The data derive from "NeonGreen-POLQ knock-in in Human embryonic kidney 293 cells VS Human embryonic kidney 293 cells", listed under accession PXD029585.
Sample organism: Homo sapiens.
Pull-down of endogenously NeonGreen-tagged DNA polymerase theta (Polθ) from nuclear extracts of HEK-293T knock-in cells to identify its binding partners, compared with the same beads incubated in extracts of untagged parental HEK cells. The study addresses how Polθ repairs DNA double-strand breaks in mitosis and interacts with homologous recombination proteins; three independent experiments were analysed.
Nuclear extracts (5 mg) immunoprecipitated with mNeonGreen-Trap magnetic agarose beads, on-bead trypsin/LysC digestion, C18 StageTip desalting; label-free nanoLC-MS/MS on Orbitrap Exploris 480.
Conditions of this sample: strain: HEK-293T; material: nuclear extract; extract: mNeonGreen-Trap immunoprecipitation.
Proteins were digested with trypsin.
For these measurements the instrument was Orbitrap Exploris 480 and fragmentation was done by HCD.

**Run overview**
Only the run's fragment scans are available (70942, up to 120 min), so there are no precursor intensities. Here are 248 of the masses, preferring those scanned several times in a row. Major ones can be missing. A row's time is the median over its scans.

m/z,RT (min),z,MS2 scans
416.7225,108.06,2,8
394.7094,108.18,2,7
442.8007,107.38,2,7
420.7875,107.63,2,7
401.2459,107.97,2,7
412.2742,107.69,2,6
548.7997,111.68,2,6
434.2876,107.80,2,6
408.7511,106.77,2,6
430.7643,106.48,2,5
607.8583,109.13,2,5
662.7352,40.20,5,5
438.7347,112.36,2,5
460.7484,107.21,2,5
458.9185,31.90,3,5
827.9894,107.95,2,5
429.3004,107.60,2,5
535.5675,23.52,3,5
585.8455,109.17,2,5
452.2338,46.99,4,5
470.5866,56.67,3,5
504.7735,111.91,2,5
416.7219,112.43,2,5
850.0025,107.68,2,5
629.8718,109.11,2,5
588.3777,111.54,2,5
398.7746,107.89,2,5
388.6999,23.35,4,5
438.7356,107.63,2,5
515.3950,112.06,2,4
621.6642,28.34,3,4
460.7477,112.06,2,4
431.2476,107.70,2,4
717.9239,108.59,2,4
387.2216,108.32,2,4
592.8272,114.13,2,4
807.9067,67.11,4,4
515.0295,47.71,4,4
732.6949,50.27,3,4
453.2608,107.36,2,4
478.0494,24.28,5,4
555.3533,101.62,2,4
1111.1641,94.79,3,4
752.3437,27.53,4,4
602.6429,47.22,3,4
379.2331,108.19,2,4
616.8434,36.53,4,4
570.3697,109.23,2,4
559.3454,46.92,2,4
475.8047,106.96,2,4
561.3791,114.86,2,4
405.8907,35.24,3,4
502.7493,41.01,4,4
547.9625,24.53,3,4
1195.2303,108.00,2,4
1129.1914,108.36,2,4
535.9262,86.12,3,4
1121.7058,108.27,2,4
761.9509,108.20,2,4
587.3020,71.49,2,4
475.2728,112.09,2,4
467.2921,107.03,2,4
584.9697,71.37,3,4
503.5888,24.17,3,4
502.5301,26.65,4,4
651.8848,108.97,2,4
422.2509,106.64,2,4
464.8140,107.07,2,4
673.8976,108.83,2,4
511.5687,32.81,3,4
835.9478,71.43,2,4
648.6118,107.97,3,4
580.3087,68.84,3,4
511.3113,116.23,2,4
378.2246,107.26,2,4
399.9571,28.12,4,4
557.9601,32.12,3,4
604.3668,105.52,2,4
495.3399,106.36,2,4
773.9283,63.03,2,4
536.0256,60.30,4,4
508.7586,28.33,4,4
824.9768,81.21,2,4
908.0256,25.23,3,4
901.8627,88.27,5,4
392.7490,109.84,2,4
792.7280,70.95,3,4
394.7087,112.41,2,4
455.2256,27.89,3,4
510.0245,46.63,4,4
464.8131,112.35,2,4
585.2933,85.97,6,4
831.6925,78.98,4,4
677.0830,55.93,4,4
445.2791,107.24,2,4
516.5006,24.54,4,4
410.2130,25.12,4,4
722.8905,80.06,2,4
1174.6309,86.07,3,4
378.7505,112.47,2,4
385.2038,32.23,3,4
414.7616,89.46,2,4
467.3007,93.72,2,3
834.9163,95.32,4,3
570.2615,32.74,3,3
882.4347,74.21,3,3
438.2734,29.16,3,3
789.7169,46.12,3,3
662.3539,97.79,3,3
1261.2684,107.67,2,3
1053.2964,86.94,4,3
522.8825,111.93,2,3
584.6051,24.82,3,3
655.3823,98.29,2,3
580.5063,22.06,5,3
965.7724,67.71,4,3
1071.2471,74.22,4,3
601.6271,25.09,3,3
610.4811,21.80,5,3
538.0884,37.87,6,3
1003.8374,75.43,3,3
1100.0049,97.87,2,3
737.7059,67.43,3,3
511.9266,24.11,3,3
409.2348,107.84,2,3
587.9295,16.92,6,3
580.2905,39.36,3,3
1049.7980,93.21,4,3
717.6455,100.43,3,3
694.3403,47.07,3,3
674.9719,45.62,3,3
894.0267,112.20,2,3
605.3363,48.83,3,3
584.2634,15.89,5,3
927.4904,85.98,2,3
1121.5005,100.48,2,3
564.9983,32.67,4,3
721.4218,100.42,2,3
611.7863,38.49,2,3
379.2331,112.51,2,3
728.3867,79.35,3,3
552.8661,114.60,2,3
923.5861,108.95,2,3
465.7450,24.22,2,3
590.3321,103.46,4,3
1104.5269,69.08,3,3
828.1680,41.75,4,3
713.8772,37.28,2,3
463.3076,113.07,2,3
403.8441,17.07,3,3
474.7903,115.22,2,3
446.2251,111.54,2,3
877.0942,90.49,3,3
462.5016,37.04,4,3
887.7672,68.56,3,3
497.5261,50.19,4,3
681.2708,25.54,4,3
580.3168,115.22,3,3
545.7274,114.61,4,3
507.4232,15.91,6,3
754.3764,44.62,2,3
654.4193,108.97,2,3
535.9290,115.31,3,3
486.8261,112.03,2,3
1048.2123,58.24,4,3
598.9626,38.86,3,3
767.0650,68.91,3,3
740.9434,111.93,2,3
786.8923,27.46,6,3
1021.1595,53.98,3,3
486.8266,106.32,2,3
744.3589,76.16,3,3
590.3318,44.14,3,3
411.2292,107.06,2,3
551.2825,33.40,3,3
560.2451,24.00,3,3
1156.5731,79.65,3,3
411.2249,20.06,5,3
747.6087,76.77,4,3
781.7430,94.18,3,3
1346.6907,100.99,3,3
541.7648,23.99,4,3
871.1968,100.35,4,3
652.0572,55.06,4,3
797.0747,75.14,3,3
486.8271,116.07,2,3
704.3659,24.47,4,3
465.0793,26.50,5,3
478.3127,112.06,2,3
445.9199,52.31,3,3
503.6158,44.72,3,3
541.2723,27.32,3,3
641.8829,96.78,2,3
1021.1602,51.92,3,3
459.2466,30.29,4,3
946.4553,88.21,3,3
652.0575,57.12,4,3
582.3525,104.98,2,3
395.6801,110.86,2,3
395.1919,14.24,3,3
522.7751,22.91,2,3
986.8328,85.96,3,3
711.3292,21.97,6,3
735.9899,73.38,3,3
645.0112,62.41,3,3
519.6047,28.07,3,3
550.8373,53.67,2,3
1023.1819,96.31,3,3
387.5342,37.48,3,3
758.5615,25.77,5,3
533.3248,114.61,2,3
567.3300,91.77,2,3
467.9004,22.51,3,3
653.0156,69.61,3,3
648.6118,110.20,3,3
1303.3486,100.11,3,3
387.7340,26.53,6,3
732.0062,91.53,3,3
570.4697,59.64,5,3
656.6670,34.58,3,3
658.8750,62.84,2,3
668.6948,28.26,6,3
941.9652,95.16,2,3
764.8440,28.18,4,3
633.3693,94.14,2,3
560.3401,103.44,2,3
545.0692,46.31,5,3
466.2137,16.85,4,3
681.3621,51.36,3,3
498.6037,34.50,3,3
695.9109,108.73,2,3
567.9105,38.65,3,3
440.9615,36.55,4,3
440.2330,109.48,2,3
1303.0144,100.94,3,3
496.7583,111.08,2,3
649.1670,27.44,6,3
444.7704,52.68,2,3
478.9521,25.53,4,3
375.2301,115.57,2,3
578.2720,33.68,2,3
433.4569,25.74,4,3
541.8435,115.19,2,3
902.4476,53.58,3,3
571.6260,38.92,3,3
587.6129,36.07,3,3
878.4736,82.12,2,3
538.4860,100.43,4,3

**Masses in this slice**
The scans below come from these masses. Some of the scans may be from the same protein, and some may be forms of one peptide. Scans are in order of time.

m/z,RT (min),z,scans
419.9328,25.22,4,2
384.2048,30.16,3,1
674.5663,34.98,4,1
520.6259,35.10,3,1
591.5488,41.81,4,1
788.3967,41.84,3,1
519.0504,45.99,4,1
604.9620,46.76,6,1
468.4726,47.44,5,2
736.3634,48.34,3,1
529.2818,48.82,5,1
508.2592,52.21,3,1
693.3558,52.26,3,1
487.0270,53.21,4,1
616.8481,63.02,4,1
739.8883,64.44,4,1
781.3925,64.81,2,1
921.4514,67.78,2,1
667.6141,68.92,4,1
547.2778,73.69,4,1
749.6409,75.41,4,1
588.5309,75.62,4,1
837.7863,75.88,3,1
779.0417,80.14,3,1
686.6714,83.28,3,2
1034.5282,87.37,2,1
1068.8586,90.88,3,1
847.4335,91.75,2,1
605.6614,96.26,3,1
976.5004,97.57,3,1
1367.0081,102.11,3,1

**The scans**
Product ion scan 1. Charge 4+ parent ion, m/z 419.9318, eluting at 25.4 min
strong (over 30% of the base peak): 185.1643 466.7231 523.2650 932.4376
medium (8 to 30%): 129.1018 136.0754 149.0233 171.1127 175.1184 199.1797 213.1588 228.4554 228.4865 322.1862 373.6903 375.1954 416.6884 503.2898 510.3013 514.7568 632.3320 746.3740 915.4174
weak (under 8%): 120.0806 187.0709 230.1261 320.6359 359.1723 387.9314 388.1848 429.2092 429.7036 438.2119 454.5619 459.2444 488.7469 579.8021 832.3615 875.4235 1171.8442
First choice: HM[Oxidation]M[Oxidation]YHLDGNSHFR (very likely, 90%)
Source protein: Zinc finger protein 644 (ZNF644, Q9H582)
Labelled peaks:
mz,ion
120.0806,Imm-F
136.0754,Imm-Y
175.1184,y1
230.1261,y3++
322.1862,y2
359.1723,y6++
416.6884,y7++
459.2444,y3
832.3615,y7
Likely also present: VLIGENEKAER [z=3] - b2 213.1588, y3 375.1954, y4 503.2898, y5 632.3320, y6 746.3740, y7 875.4235, y8 932.4376

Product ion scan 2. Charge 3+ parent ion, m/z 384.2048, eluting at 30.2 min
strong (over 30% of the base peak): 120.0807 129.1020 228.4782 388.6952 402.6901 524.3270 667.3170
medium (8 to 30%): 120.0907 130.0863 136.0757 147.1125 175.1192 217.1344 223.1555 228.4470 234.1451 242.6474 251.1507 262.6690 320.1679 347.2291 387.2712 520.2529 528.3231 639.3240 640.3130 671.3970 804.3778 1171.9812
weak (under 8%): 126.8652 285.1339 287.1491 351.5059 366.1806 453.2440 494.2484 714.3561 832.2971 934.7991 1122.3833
First choice: FRESFHLSK (near certain, 99%)
Source protein: Zinc finger protein 865 (ZNF865, P0CJ78)
Labelled peaks:
mz,ion
120.0807,Imm-F
129.1020,y1-H2O
130.0863,y1-NH3
147.1125,y1
234.1451,y2
242.6474,y4++
287.1491,b2-NH3
347.2291,y3
402.6901,b6++
520.2529,b4
639.3240,a5
667.3170,b5
804.3778,b6

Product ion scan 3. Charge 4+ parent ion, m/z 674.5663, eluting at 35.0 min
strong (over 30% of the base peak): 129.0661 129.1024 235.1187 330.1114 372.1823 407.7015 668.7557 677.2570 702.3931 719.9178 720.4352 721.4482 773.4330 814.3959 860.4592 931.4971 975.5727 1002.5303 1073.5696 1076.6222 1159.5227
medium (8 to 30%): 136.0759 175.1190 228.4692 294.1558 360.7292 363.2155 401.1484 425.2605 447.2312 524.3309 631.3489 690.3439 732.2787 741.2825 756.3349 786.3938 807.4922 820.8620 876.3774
First choice: RAHSYAGALQESAGHPEQDGEELSR (very likely, 90%)
Source protein: Zinc finger protein 236 (ZNF236, Q9UL36)
Labelled peaks:
mz,ion
136.0759,Imm-Y
175.1190,y1
372.1823,b7++
407.7015,b8++
690.3439,y6
756.3349,y14++
814.3959,b8
820.8620,y15++
876.3774,y16-NH3++
1159.5227,y10

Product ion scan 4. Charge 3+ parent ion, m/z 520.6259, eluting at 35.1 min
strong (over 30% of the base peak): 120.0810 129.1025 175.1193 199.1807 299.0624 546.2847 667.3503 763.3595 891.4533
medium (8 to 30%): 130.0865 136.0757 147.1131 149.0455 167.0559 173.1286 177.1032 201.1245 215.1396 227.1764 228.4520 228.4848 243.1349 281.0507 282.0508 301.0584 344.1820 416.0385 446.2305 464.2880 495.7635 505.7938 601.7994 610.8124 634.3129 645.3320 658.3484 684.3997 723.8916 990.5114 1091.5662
First choice: LILETVKEDSKER (near certain, 99%)
Source protein: Ankyrin repeat domain-containing protein 11 (ANKRD11, Q6UB99)
Labelled peaks:
mz,ion
173.1286,int TV-CO
175.1193,y1
199.1807,a2
201.1245,int TV
215.1396,int LE-CO
227.1764,b2
243.1349,int LE
344.1820,int LET
446.2305,y7++
495.7635,y8++
546.2847,y9++
601.7994,y10-H2O++
610.8124,y10++
634.3129,y5
658.3484,y11-H2O++
667.3503,y11++
723.8916,y12++
763.3595,y6
891.4533,y7
990.5114,y8
1091.5662,y9

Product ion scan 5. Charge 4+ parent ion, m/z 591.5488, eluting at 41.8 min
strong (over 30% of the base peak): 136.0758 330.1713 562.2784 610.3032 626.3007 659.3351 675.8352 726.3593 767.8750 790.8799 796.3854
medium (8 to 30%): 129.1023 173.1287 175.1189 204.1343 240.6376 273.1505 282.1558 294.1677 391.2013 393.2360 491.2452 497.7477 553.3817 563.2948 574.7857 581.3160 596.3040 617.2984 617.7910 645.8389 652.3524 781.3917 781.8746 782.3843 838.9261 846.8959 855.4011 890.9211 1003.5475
First choice: RAQRPTATYCAVTDGIPAASEGK (very likely, 90%)
Source protein: Mitochondrial mRNA pseudouridine synthase RPUSD3 (RPUSD3, Q6P087)
Labelled peaks:
mz,ion
129.1023,y1-H2O
136.0758,Imm-Y
204.1343,y2
330.1713,y7++
491.2452,y5
562.2784,y6
574.7857,b10++
610.3032,b11++
659.3351,y7
767.8750,b14++
796.3854,b15++

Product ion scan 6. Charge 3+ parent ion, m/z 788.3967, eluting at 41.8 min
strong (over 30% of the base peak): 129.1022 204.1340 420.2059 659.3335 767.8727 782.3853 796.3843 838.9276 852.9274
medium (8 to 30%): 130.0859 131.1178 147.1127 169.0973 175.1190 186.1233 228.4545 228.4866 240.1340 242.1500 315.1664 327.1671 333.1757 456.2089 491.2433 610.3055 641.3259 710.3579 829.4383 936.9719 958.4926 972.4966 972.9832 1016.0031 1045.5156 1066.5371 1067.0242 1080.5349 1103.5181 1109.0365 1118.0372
Same neutral mass as scan 5, in a different charge state and at about the same time. Recurring here: that scan's b11++, b14++, b15++, y2, y5 and y7.
First choice: RAQRPTATYCAVTDGIPAASEGK (near certain, 99%)
Source protein: Mitochondrial mRNA pseudouridine synthase RPUSD3 (RPUSD3, Q6P087)
Labelled peaks:
mz,ion
129.1022,y1-H2O
130.0859,y1-NH3
147.1127,y1
169.0973,int PA
186.1233,y2-H2O
204.1340,y2
240.1340,int PAA
315.1664,y3-H2O
327.1671,int PAAS
333.1757,y3
420.2059,y4
456.2089,int PAASE
491.2433,y5
610.3055,b11++
641.3259,y7-H2O
659.3335,y7
710.3579,b13++
767.8727,b14++
782.3853,precursor-H2O+++
796.3843,b15++
829.4383,y9
852.9274,b16++
936.9719,b18++
972.4966,b19++
1016.0031,b20++
1045.5156,y11
1080.5349,b21++
1109.0365,b22++

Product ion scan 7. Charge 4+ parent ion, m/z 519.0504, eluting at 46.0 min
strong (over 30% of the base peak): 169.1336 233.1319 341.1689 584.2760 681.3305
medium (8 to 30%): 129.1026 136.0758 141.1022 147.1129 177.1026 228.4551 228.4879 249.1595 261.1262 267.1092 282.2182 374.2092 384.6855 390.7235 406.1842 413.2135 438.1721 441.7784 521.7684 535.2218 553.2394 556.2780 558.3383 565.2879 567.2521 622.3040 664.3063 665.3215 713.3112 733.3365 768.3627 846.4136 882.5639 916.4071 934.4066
First choice: LEHIDGVNLTVPVKAPSRK (toss-up, 60%)
Source protein: Mitochondrial mRNA pseudouridine synthase RPUSD3 (RPUSD3, Q6P087), if the peptide is right
Labelled peaks:
mz,ion
129.1026,y1-H2O
147.1129,y1
441.7784,y8++
558.3383,y5
665.3215,b6
882.5639,y8

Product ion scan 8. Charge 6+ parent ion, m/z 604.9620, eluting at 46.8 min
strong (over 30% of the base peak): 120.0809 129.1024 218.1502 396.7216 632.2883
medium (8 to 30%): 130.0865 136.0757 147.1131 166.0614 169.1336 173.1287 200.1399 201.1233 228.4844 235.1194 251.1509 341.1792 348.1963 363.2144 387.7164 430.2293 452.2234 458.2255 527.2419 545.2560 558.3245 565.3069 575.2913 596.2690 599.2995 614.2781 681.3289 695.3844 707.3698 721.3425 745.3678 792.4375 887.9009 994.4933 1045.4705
First choice: KEEASSLNSLHLFSSSSNSHNNFISDPHKPDAK (very likely, 90%)
Source protein: Zinc finger protein 644 (ZNF644, Q9H582)
Labelled peaks:
mz,ion
120.0809,Imm-F
129.1024,y1-H2O
130.0865,y1-NH3
147.1131,y1
200.1399,y2-H2O
201.1233,y2-NH3
218.1502,y2
235.1194,int PH
251.1509,int LH
341.1792,int KPD
348.1963,y6++
363.2144,int PHK
387.7164,y7-H2O++
396.7216,y7++
430.2293,y4
452.2234,int NSLH
458.2255,b4
527.2419,b5-H2O
545.2560,b5
558.3245,y5
575.2913,int PHKPD
614.2781,b6-H2O
632.2883,b6
695.3844,y6
745.3678,b7
792.4375,y7
994.4933,y9

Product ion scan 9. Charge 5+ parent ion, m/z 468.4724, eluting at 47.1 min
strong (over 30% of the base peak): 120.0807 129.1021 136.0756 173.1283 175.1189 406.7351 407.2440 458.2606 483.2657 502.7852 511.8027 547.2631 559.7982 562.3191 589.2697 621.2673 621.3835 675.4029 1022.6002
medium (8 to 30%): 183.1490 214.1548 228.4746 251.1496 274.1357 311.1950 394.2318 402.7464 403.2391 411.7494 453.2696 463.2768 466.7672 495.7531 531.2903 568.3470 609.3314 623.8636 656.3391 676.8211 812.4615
First choice: RLHLTPSQAAQLPLHLHLHR (near certain, 99%)
Source protein: Mitochondrial mRNA pseudouridine synthase RPUSD3 (RPUSD3, Q6P087)
Labelled peaks:
mz,ion
175.1189,y1
251.1496,int LH
311.1950,b5++
394.2318,b7-H2O++
403.2391,b7++
406.7351,y6++
458.2606,b8-H2O++
463.2768,y7++
502.7852,b9++
511.8027,y8++
562.3191,y4
568.3470,y9++
621.3835,b5
623.8636,y10-NH3++
675.4029,y5
812.4615,y6
1022.6002,y8

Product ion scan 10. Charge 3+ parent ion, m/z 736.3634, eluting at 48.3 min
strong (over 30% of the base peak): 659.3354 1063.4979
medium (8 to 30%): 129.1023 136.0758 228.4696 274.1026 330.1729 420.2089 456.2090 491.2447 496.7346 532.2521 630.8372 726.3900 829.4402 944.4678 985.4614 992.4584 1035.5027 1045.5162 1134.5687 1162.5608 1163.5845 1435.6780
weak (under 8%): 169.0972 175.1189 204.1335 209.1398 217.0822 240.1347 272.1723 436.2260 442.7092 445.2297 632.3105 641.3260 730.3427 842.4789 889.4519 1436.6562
Relative to scan 5, this peptide measures about 156.10 Da lighter. Recurring here: that scan's y2, y5, y7 and y7++. Moved by the same mass, divided by the ion's charge: that scan's b10++ to 496.7346 (b9++ here), b11++ to 532.2521 (b10++ here).
First choice: AQRPTATYCAVTDGIPAASEGK (near certain, 99%)
Source protein: Mitochondrial mRNA pseudouridine synthase RPUSD3 (RPUSD3, Q6P087)
Labelled peaks:
mz,ion
129.1023,y1-H2O
136.0758,Imm-Y
169.0972,int PA
204.1335,y2
217.0822,int TD
240.1347,int PAA
274.1026,int TDG
330.1729,y7++
420.2089,y4
436.2260,b4-NH3
445.2297,b8++
456.2090,int PAASE
491.2447,y5
496.7346,b9++
532.2521,b10++
632.3105,b12++
641.3260,y7-H2O
659.3354,y7
726.3900,b7
829.4402,y9
889.4519,b8
944.4678,y10
992.4584,b9
1035.5027,a10
1045.5162,y11
1063.4979,b10
1134.5687,a11
1162.5608,b11

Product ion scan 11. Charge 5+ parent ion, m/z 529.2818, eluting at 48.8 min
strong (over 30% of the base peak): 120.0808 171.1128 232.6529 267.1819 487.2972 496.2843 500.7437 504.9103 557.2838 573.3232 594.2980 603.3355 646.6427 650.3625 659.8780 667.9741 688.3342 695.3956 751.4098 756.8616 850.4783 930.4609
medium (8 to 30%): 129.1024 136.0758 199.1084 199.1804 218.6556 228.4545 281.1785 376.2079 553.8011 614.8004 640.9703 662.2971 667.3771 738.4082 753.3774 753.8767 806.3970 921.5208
First choice: ASQHQVLFLLSDVAHAKNPTHSNK (toss-up, 60%)
Source protein: Zinc finger protein 644 (ZNF644, Q9H582), if the peptide is right
Labelled peaks:
mz,ion
120.0808,Imm-F
129.1024,y1-H2O
228.4545,y6+++
594.2980,y11-NH3++
753.3774,y14++
753.8767,y14++ isotope
Likely also present: TPALVNAAVTYSKPR [z=3] - b2 199.1084, y4 487.2972, y5 650.3625, b7 667.3771, y6 751.4098, y7 850.4783, y8 921.5208

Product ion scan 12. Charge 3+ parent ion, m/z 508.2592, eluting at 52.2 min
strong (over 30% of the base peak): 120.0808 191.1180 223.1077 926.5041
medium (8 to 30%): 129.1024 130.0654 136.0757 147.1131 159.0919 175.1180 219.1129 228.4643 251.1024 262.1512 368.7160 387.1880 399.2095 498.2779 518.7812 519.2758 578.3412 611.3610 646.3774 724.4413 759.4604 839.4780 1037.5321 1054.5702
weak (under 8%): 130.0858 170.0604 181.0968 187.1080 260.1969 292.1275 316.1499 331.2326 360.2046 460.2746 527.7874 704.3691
First choice: AFSYQSDLLVHSR (near certain, 99%)
Source protein: Zinc finger protein 391 (ZNF391, Q9UJN7)
Labelled peaks:
mz,ion
120.0808,Imm-F
136.0757,Imm-Y
175.1180,y1
191.1180,a2
219.1129,b2
223.1077,int SY-CO
251.1024,int SY
262.1512,y2
292.1275,int YQ
316.1499,int SDL
399.2095,y3
498.2779,y4
518.7812,y9-H2O++
519.2758,y9-NH3++
527.7874,y9++
611.3610,y5
724.4413,y6
839.4780,y7
926.5041,y8
1037.5321,y9-NH3
1054.5702,y9
Likely also present: KAHQLWLSVEALK [z=3] - y1 147.1131, y2 260.1969, y3 331.2326, y4 460.2746, b5 578.3412, y6 646.3774, y7 759.4604

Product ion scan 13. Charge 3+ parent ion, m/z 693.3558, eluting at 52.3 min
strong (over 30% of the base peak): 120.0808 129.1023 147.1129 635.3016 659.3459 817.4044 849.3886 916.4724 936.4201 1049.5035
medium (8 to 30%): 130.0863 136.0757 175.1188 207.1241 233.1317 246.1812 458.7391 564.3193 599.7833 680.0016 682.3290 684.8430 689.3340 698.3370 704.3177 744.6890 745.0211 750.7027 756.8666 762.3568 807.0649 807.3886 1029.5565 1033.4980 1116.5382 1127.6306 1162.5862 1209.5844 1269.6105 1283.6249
First choice: ASGKESSGLVLLSSCPQTASR (very likely, 90%)
Source protein: Mitochondrial mRNA pseudouridine synthase RPUSD3 (RPUSD3, Q6P087)
Labelled peaks:
mz,ion
175.1188,y1
458.7391,b10++
659.3459,y6
704.3177,b8
762.3568,y7
817.4044,b9
849.3886,y8
916.4724,b10
936.4201,y9
1029.5565,b11
1049.5035,y10
1162.5862,y11

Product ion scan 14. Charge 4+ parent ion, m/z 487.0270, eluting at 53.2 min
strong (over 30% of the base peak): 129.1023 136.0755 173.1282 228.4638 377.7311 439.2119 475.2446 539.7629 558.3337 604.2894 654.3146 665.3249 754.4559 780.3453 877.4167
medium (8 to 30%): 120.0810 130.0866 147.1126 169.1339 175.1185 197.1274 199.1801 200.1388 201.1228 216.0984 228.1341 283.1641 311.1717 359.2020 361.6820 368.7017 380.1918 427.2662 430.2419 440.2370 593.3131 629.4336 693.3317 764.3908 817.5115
First choice: LEHIDGVNLTVPVKAPSR (near certain, 99%)
Source protein: Mitochondrial mRNA pseudouridine synthase RPUSD3 (RPUSD3, Q6P087)
Labelled peaks:
mz,ion
175.1185,y1
359.2020,y3
377.7311,y7++
380.1918,b3
427.2662,y8++
430.2419,y4
558.3337,y5
665.3249,b6
754.4559,y7
764.3908,b7

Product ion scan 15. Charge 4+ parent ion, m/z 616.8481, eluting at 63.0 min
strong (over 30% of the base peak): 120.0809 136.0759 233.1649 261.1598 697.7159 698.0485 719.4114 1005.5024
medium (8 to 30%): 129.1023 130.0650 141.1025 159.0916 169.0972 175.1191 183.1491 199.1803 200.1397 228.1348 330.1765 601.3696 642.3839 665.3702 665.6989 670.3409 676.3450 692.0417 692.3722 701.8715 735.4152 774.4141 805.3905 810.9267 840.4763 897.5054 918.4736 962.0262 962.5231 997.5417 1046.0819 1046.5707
First choice: FLLPAENNKPQRQVLDEALLR (very likely, 90%)
Source protein: Mitochondrial mRNA pseudouridine synthase RPUSD3 (RPUSD3, Q6P087)
Labelled peaks:
mz,ion
120.0809,Imm-F
141.1025,int PA-CO
169.0972,int PA
175.1191,y1
200.1397,int QV-CO
228.1348,int QV
233.1649,a2
261.1598,b2
601.3696,y5
665.3702,y17+++
665.6989,y17+++ isotope
697.7159,y18+++
698.0485,y18+++ isotope
719.4114,y12++
735.4152,y19+++
840.4763,y14++
897.5054,y15++
962.0262,y16++
962.5231,y16++ isotope
997.5417,y17++
1046.0819,y18++

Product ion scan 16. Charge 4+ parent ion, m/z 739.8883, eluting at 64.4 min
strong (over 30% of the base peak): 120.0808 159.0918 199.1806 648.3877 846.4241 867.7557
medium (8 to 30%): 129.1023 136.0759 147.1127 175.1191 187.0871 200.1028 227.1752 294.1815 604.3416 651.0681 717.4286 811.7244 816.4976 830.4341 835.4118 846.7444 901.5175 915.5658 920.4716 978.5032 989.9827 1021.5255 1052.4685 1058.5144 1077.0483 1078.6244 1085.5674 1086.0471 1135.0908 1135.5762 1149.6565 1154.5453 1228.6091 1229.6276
First choice: LLSTCGLVQSVELQEKPDLAESPKESR (toss-up, 60%)
Source protein: Ribosomal RNA-processing protein 7 homolog A (RRP7A, Q9Y3A4), if the peptide is right
Labelled peaks:
mz,ion
175.1191,y1
199.1806,a2
227.1752,b2
1021.5255,y18++
1077.0483,y19-NH3++
1085.5674,y19++
1135.0908,y20++
1228.6091,y11
Likely also present: ISQAYVVLGSATLR [z=2] - y6 604.3416, y7 717.4286, y8 816.4976, y9 915.5658, y10 1078.6244, y11 1149.6565

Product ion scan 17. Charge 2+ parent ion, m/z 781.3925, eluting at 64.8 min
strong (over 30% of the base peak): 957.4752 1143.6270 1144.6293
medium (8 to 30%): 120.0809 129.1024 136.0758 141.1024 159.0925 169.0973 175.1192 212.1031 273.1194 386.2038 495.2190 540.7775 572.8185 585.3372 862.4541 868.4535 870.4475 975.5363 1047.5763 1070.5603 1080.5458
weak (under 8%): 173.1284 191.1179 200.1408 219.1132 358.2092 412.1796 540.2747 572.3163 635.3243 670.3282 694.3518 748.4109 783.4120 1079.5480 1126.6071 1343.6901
First choice: AFSWISSLTEHQR (near certain, 99%)
Source protein: Zinc finger protein 391 (ZNF391, Q9UJN7)
Labelled peaks:
mz,ion
120.0809,Imm-F
159.0925,Imm-W
175.1192,y1
191.1179,a2
219.1132,b2
670.3282,y5
783.4120,y6
870.4475,y7
957.4752,y8
1070.5603,y9
Likely also present: ASNIKAPGEQTVPALNLQNAFR [z=3] - b3 273.1194, b4 386.2038, b6 585.3372, y5 635.3243, y6 748.4109, y7 862.4541, b9 868.4535, y8 975.5363, y10 1143.6270

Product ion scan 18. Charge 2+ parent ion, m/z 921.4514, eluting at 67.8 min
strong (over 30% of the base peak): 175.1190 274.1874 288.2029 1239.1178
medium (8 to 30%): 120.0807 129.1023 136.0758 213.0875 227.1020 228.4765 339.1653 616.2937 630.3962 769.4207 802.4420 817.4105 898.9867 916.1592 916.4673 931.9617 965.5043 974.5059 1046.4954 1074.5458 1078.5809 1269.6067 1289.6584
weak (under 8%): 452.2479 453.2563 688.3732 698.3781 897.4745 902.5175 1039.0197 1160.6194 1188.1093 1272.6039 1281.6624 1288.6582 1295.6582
First choice: VTPDIEESLLEPENEK (toss-up, 60%)
Source protein: Scaffold attachment factor B2 (SAFB2, Q14151), if the peptide is right
Labelled peaks:
mz,ion
129.1023,y1-H2O
616.2937,y5

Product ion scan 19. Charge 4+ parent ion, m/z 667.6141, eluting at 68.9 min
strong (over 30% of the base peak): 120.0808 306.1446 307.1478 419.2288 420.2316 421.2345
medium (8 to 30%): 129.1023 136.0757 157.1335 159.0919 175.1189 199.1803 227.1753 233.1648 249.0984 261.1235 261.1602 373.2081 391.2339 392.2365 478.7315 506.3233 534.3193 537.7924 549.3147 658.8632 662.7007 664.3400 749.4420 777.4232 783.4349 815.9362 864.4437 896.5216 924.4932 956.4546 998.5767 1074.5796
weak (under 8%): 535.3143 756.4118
First choice: RAVAHTLPKDVAENAGLFIDFVQR (very likely, 90%)
Source protein: Pogo transposable element with ZNF domain (POGZ, Q7Z3K3)
Labelled peaks:
mz,ion
120.0808,Imm-F
175.1189,y1
535.3143,b5
549.3147,y4
664.3400,y5
749.4420,b7
777.4232,y6
815.9362,b16++
924.4932,y7
Likely also present: KLQDLAGGIFPEDEIPEK [z=3] - y3 373.2081, b8 783.4349, b9 896.5216, y8 956.4546

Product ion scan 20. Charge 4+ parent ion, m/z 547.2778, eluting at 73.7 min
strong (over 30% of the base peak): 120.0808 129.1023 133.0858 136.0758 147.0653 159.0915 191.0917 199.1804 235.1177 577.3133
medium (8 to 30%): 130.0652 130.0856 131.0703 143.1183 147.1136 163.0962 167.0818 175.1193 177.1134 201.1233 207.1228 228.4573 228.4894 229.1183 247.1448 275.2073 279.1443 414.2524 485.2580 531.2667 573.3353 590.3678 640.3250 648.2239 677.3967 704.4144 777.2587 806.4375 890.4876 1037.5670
First choice: KWVYPSEQMFWNAMLKK (near certain, 99%)
Source protein: Holocytochrome c-type synthase (HCCS, P53701)
Labelled peaks:
mz,ion
120.0808,Imm-F
129.1023,y1-H2O
130.0856,y1-NH3
136.0758,Imm-Y
147.1136,y1
159.0915,Imm-W
275.2073,y2
414.2524,b3
573.3353,y5-NH3
577.3133,b4
590.3678,y5
640.3250,y10-NH3++
704.4144,y6
890.4876,y7
1037.5670,y8

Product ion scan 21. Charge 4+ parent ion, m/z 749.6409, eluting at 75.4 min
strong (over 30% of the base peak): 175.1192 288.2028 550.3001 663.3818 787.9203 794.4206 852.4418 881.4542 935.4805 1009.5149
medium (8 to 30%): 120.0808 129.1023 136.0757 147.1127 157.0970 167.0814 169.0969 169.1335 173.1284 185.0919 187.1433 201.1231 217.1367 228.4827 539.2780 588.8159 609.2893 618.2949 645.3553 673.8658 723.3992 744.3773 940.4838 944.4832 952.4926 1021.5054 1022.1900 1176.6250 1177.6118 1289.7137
First choice: IMQEKNPVHVIGVEEPSVGASMLFDIR (near certain, 99%)
Source protein: Zinc finger protein 8 (ZNF8, P17098)
Labelled peaks:
mz,ion
120.0808,Imm-F
129.1023,int GV-CO
157.0970,int GV
167.0814,int PS-H2O
175.1192,y1
185.0919,int PS
217.1367,a2
288.2028,y2
539.2780,b9++
550.3001,y4
588.8159,b10++
645.3553,b11++
663.3818,y5
673.8658,b12++
723.3992,b13++
744.3773,b6
787.9203,b14++
794.4206,y6
852.4418,b15++
881.4542,y7
940.4838,b8
944.4832,b17++
952.4926,y8
1009.5149,y9
1176.6250,b10
1177.6118,y11-H2O
1289.7137,b11

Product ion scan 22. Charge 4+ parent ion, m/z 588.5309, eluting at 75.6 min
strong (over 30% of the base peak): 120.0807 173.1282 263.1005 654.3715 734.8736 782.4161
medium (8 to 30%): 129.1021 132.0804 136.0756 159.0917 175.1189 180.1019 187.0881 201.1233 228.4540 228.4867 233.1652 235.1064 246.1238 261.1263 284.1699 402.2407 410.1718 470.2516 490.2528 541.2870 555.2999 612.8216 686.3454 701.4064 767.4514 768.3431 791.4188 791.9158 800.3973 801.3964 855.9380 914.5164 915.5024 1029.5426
First choice: SWM[Oxidation]GYELPFDRHDWIINR (near certain, 99%)
Source protein: Holocytochrome c-type synthase (HCCS, P53701)
Labelled peaks:
mz,ion
120.0807,Imm-F
136.0756,Imm-Y
159.0917,Imm-W
175.1189,y1
235.1064,int FD-CO
246.1238,a2
263.1005,int FD
402.2407,y3
490.2528,y11+++
555.2999,y8++
612.8216,y9++
686.3454,y10++
701.4064,y5
734.8736,y11++
768.3431,b12++
782.4161,y12-H2O++
791.4188,y12++
791.9158,y12++ isotope
855.9380,y13++

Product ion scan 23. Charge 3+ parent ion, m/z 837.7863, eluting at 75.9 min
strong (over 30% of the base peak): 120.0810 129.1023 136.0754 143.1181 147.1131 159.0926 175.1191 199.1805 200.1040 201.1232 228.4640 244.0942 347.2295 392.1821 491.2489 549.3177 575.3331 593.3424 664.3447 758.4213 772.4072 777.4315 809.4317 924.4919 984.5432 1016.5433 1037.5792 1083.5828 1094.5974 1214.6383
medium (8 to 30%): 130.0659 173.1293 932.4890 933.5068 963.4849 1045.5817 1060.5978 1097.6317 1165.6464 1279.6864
Relative to scan 19, this peptide measures about 156.09 Da lighter. Recurring here: scan 19's y1, y4, y5, y6 and y7. Shifted by that mass: that scan's b7 to 593.3424 (b6 here).
First choice: AVAHTLPKDVAENAGLFIDFVQR (near certain, 99%)
Source protein: Pogo transposable element with ZNF domain (POGZ, Q7Z3K3)
Labelled peaks:
mz,ion
120.0810,Imm-F
143.1181,a2
175.1191,y1
549.3177,y4
575.3331,b6-H2O
593.3424,b6
664.3447,y5
777.4315,y6
924.4919,y7
933.5068,b9
1016.5433,y18++
1037.5792,y8
1094.5974,y9
1165.6464,y10
1214.6383,b12-H2O
1279.6864,y11

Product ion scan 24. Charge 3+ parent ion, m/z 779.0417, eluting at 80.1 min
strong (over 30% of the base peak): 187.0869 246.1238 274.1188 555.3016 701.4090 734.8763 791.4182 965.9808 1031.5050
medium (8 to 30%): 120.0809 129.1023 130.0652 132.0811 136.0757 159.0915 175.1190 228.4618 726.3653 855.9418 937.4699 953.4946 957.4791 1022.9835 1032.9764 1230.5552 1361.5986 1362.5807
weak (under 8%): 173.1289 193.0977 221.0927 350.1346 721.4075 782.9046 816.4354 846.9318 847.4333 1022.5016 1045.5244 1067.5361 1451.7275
Compared with scan 22, the neutral mass is about 15.99 Da lighter. Recurring here: scan 22's y1, y5, y8++, y11++, y12++ and y13++.
First choice: SWMGYELPFDRHDWIINR (near certain, 99%)
Source protein: Holocytochrome c-type synthase (HCCS, P53701)
Labelled peaks:
mz,ion
120.0809,Imm-F
136.0757,Imm-Y
159.0915,Imm-W
175.1190,y1
193.0977,int GY-CO
221.0927,int GY
246.1238,a2
274.1188,b2
350.1346,int GYE
555.3016,y8++
701.4090,y5
726.3653,y11-NH3++
734.8763,y11++
782.9046,y12-NH3++
791.4182,y12++
816.4354,y6
846.9318,y13-H2O++
847.4333,y13-NH3++
855.9418,y13++
937.4699,y14++
953.4946,y7
965.9808,y15++
1022.5016,y16-H2O++
1022.9835,y16-NH3++
1031.5050,y16++
1451.7275,y11-NH3

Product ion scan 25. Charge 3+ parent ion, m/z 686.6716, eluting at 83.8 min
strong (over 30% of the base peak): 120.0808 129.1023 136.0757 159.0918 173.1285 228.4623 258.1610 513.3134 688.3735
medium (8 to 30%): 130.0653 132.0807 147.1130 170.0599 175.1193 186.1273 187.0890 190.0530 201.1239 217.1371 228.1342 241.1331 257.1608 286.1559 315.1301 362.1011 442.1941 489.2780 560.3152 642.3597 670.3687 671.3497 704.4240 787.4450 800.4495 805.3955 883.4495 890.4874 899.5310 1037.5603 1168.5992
Compared with scan 20, this peptide measures about 128.09 Da lighter. Recurring here: scan 20's y1, y7 and y8. Shifted by that mass: that scan's b3 to 286.1559 (b2 here).
First choice: WVYPSEQMFWNAMLKK (very likely, 90%)
Source protein: Holocytochrome c-type synthase (HCCS, P53701)
Labelled peaks:
mz,ion
120.0808,Imm-F
129.1023,y1-H2O
136.0757,Imm-Y
147.1130,y1
159.0918,Imm-W
258.1610,a2
286.1559,b2
442.1941,int PSEQ
805.3955,y13++
890.4874,y7
1037.5603,y8
1168.5992,y9

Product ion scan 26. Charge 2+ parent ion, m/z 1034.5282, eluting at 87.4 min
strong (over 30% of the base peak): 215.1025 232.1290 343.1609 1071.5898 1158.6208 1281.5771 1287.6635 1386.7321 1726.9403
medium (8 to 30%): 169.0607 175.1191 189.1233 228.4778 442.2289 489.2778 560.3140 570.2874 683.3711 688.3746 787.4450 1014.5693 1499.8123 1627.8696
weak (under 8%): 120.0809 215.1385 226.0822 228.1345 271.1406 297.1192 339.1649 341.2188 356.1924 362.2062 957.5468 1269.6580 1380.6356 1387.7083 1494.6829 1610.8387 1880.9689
First choice: TLFVLNVPPYCTEESLSR (very likely, 90%)
Source protein: Ribosomal RNA-processing protein 7 homolog A (RRP7A, Q9Y3A4)
Labelled peaks:
mz,ion
120.0809,Imm-F
175.1191,y1
215.1385,b2
362.2062,b3
1281.5771,y11
1380.6356,y12
1494.6829,y13

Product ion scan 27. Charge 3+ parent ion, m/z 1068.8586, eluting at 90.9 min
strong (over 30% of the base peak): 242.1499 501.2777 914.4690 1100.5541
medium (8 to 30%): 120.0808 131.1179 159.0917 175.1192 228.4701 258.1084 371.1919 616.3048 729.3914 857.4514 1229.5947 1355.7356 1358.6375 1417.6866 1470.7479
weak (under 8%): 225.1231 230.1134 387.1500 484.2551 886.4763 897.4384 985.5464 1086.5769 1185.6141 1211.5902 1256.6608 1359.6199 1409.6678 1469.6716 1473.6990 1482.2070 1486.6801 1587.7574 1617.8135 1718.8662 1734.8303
First choice: LQEPVTFRDVAVDFTQEEWGQLDPTQR (near certain, 99%)
Source protein: Zinc finger protein 8 (ZNF8, P17098)
Labelled peaks:
mz,ion
120.0808,Imm-F
159.0917,Imm-W
175.1192,y1
225.1231,b2-NH3
230.1134,int TQ
242.1499,b2
258.1084,int QE
371.1919,b3
387.1500,int QEE
484.2551,y4-NH3
501.2777,y4
616.3048,y5
729.3914,y6
857.4514,y7
897.4384,y8-NH3
914.4690,y8
1086.5769,b9
1100.5541,y9
1185.6141,b10
1211.5902,y10-H2O
1229.5947,y10
1256.6608,b11
1355.7356,b12
1358.6375,y11
1417.6866,y24++
1469.6716,y12-NH3
1470.7479,b13
1473.6990,y25-NH3++
1482.2070,y25++
1486.6801,y12
1587.7574,y13
1617.8135,b14
1718.8662,b15
1734.8303,y14

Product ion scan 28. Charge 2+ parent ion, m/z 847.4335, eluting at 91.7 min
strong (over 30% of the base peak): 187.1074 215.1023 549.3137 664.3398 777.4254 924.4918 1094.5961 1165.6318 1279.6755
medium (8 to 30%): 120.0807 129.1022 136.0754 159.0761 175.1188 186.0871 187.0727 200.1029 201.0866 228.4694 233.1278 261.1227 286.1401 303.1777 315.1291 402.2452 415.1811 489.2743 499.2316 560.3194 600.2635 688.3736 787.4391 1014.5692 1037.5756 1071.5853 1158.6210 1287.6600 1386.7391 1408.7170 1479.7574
Compared with scan 23, this peptide measures about 817.48 Da lighter. Shared peaks include that scan's y4, y5, y6, y7, y8, y9, y10 and y11.
First choice: DVAENAGLFIDFVQR (near certain, 99%)
Source protein: Pogo transposable element with ZNF domain (POGZ, Q7Z3K3)
Labelled peaks:
mz,ion
120.0807,Imm-F
175.1188,y1
186.0871,int NA
187.1074,a2
201.0866,int AE
215.1023,b2
286.1401,b3
303.1777,y2
315.1291,int AEN
402.2452,y3
415.1811,b4
549.3137,y4
600.2635,b6
664.3398,y5
777.4254,y6
924.4918,y7
1037.5756,y8
1094.5961,y9
1165.6318,y10
1279.6755,y11
1408.7170,y12
1479.7574,y13

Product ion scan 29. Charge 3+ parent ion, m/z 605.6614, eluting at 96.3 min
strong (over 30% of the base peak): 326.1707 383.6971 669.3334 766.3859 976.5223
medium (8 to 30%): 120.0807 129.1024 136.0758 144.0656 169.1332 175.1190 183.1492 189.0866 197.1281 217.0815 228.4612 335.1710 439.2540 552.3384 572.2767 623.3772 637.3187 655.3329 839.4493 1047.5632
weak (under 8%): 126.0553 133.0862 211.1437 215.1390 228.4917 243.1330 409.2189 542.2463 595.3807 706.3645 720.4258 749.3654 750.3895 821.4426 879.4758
First choice: DTPVELLAPLPPYFSR (near certain, 99%)
Source protein: Mitochondrial mRNA pseudouridine synthase RPUSD3 (RPUSD3, Q6P087)
Labelled peaks:
mz,ion
120.0807,Imm-F
136.0758,Imm-Y
169.1332,int PV-CO
175.1190,y1
183.1492,int PL-CO
189.0866,a2
197.1281,int PV
211.1437,int PL
215.1390,int EL-CO
217.0815,b2
243.1330,int EL
326.1707,int PVE
335.1710,y5++
383.6971,y6++
409.2189,y3
439.2540,int PVEL
542.2463,b5
552.3384,int PVELL
572.2767,y4
623.3772,int PVELLA
637.3187,b6-H2O
655.3329,b6
669.3334,y5
749.3654,y6-NH3
766.3859,y6
821.4426,b8-H2O
839.4493,b8
879.4758,y7
976.5223,y8
1047.5632,y9

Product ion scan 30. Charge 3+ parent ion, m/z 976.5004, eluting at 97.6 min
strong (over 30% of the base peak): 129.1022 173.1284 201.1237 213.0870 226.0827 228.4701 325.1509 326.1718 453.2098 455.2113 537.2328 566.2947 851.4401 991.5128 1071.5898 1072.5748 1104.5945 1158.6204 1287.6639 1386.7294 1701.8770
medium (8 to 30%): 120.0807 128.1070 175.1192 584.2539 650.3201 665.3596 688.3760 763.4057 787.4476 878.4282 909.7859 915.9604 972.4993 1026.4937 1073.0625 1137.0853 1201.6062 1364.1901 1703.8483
First choice: VTPDIEESLLEPENEKILDILGETCK (near certain, 99%)
Source protein: Scaffold attachment factor B2 (SAFB2, Q14151)
Labelled peaks:
mz,ion
129.1022,y1-H2O
173.1284,a2
201.1237,b2
326.1718,int PDI
455.2113,int PDIE
537.2328,y5
584.2539,int PDIEE
650.3201,y6
763.4057,y7
851.4401,y15++
878.4282,y8
915.9604,y16++
972.4993,y17++
991.5128,y9
1072.5748,y19++
1104.5945,y10
1137.0853,y20++
1201.6062,y21++
1364.1901,y24++
1701.8770,y15

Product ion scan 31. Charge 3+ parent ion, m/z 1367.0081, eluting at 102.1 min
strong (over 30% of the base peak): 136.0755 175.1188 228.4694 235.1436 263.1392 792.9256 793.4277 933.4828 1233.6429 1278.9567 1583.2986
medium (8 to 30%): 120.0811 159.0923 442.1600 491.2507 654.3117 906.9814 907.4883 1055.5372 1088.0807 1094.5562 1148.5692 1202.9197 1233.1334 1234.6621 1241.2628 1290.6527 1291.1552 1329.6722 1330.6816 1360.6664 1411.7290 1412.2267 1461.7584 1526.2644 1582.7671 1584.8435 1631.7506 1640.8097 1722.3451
First choice: YVIDYYDGGEVN[Deamidated]KDYQFTILDVRPALDSLSAVWDR via the M+2 peak (likely, 80%); else YVIDYYDGGEVNKDYQ[Deamidated]FTILDVRPALDSLSAVWDR via the M+2 peak (long shot, 10%)
Source protein: Holocytochrome c-type synthase (HCCS, P53701)
Labelled peaks (first sequence):
mz,ion
120.0811,Imm-F
136.0755,Imm-Y
159.0923,Imm-W
175.1188,y1
235.1436,a2
263.1392,b2
442.1600,int DYY
491.2507,b4
654.3117,b5
792.9256,y14++
793.4277,y14++ isotope
906.9814,y16++
907.4883,y16++ isotope
933.4828,y8
1233.1334,y21++
1233.6429,y21++ isotope
1241.2628,y32+++
1278.9567,y33+++
1290.6527,y22++
1291.1552,y22++ isotope
1329.6722,y12
1330.6816,y12 isotope
1360.6664,precursor-NH3+++
1412.2267,y24++
1461.7584,y25++
1526.2644,y26++
1582.7671,b27++
1583.2986,y28++
1584.8435,y14
1640.8097,y29++
1722.3451,y30++

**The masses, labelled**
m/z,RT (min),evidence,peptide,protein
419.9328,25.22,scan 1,HM[Oxidation]M[Oxidation]YHLDGNSHFR,ZNF644
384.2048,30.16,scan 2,FRESFHLSK,ZNF865
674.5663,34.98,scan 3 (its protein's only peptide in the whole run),RAHSYAGALQESAGHPEQDGEELSR,ZNF236 (rests on one peptide)
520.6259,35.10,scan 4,LILETVKEDSKER,ANKRD11
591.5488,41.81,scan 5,RAQRPTATYCAVTDGIPAASEGK,RPUSD3
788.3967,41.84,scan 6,RAQRPTATYCAVTDGIPAASEGK,RPUSD3
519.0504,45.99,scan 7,LEHIDGVNLTVPVKAPSRK (uncertain),"RPUSD3, if the peptide is right"
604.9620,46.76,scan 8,KEEASSLNSLHLFSSSSNSHNNFISDPHKPDAK,ZNF644
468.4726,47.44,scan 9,RLHLTPSQAAQLPLHLHLHR,RPUSD3
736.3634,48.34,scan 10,AQRPTATYCAVTDGIPAASEGK,RPUSD3
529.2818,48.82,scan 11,ASQHQVLFLLSDVAHAKNPTHSNK (uncertain),"ZNF644, if the peptide is right"
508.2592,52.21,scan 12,AFSYQSDLLVHSR,ZNF391
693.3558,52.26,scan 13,ASGKESSGLVLLSSCPQTASR,RPUSD3
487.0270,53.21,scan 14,LEHIDGVNLTVPVKAPSR,RPUSD3
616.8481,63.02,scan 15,FLLPAENNKPQRQVLDEALLR,RPUSD3
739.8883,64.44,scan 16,LLSTCGLVQSVELQEKPDLAESPKESR (uncertain),"RRP7A, if the peptide is right"
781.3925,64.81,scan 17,AFSWISSLTEHQR,ZNF391
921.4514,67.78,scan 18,VTPDIEESLLEPENEK (uncertain),"SAFB2, if the peptide is right"
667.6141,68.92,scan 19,RAVAHTLPKDVAENAGLFIDFVQR,POGZ
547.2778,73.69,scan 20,KWVYPSEQMFWNAMLKK,HCCS
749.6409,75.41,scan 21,IMQEKNPVHVIGVEEPSVGASMLFDIR,ZNF8
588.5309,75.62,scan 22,SWM[Oxidation]GYELPFDRHDWIINR,HCCS
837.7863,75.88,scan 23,AVAHTLPKDVAENAGLFIDFVQR,POGZ
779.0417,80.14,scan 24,SWMGYELPFDRHDWIINR,HCCS
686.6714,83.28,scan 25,WVYPSEQMFWNAMLKK,HCCS
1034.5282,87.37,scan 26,TLFVLNVPPYCTEESLSR,RRP7A
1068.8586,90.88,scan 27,LQEPVTFRDVAVDFTQEEWGQLDPTQR,ZNF8
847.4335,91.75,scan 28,DVAENAGLFIDFVQR,POGZ
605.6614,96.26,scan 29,DTPVELLAPLPPYFSR,RPUSD3
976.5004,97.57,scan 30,VTPDIEESLLEPENEKILDILGETCK,SAFB2
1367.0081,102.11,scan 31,YVIDYYDGGEVN[Deamidated]KDYQFTILDVRPALDSLSAVWDR via the M+2 peak (uncertain),HCCS

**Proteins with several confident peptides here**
- Scans 1 and 8: 2 peptides of Zinc finger protein 644 (ZNF644, Q9H582). These scans cover residues 428-440 and 763-795 of its 1327 residues. Scan 11 may belong here too.
- Scans 5, 6, 9, 10, 13, 14, 15 and 29: 7 peptides of Mitochondrial mRNA pseudouridine synthase RPUSD3 (RPUSD3, Q6P087). These scans cover residues 133-153, 163-185, 192-209, 276-316 and 326-341 of its 351 residues. Scan 7 may belong here too.
- Scans 12 and 17: 2 peptides of Zinc finger protein 391 (ZNF391, Q9UJN7). These scans cover residues 117-129 and 257-269 of its 358 residues.
- Scans 19, 23 and 28: 3 peptides of Pogo transposable element with ZNF domain (POGZ, Q7Z3K3). These scans cover residues 1087-1110 of its 1410 residues.
- Scans 20, 22, 24, 25 and 31: 4 peptides of Holocytochrome c-type synthase (HCCS, P53701). These scans cover residues 117-133, 200-217 and 224-258 of its 268 residues.
- Scans 21 and 27: 2 peptides of Zinc finger protein 8 (ZNF8, P17098). These scans cover residues 21-47 and 546-572 of its 575 residues.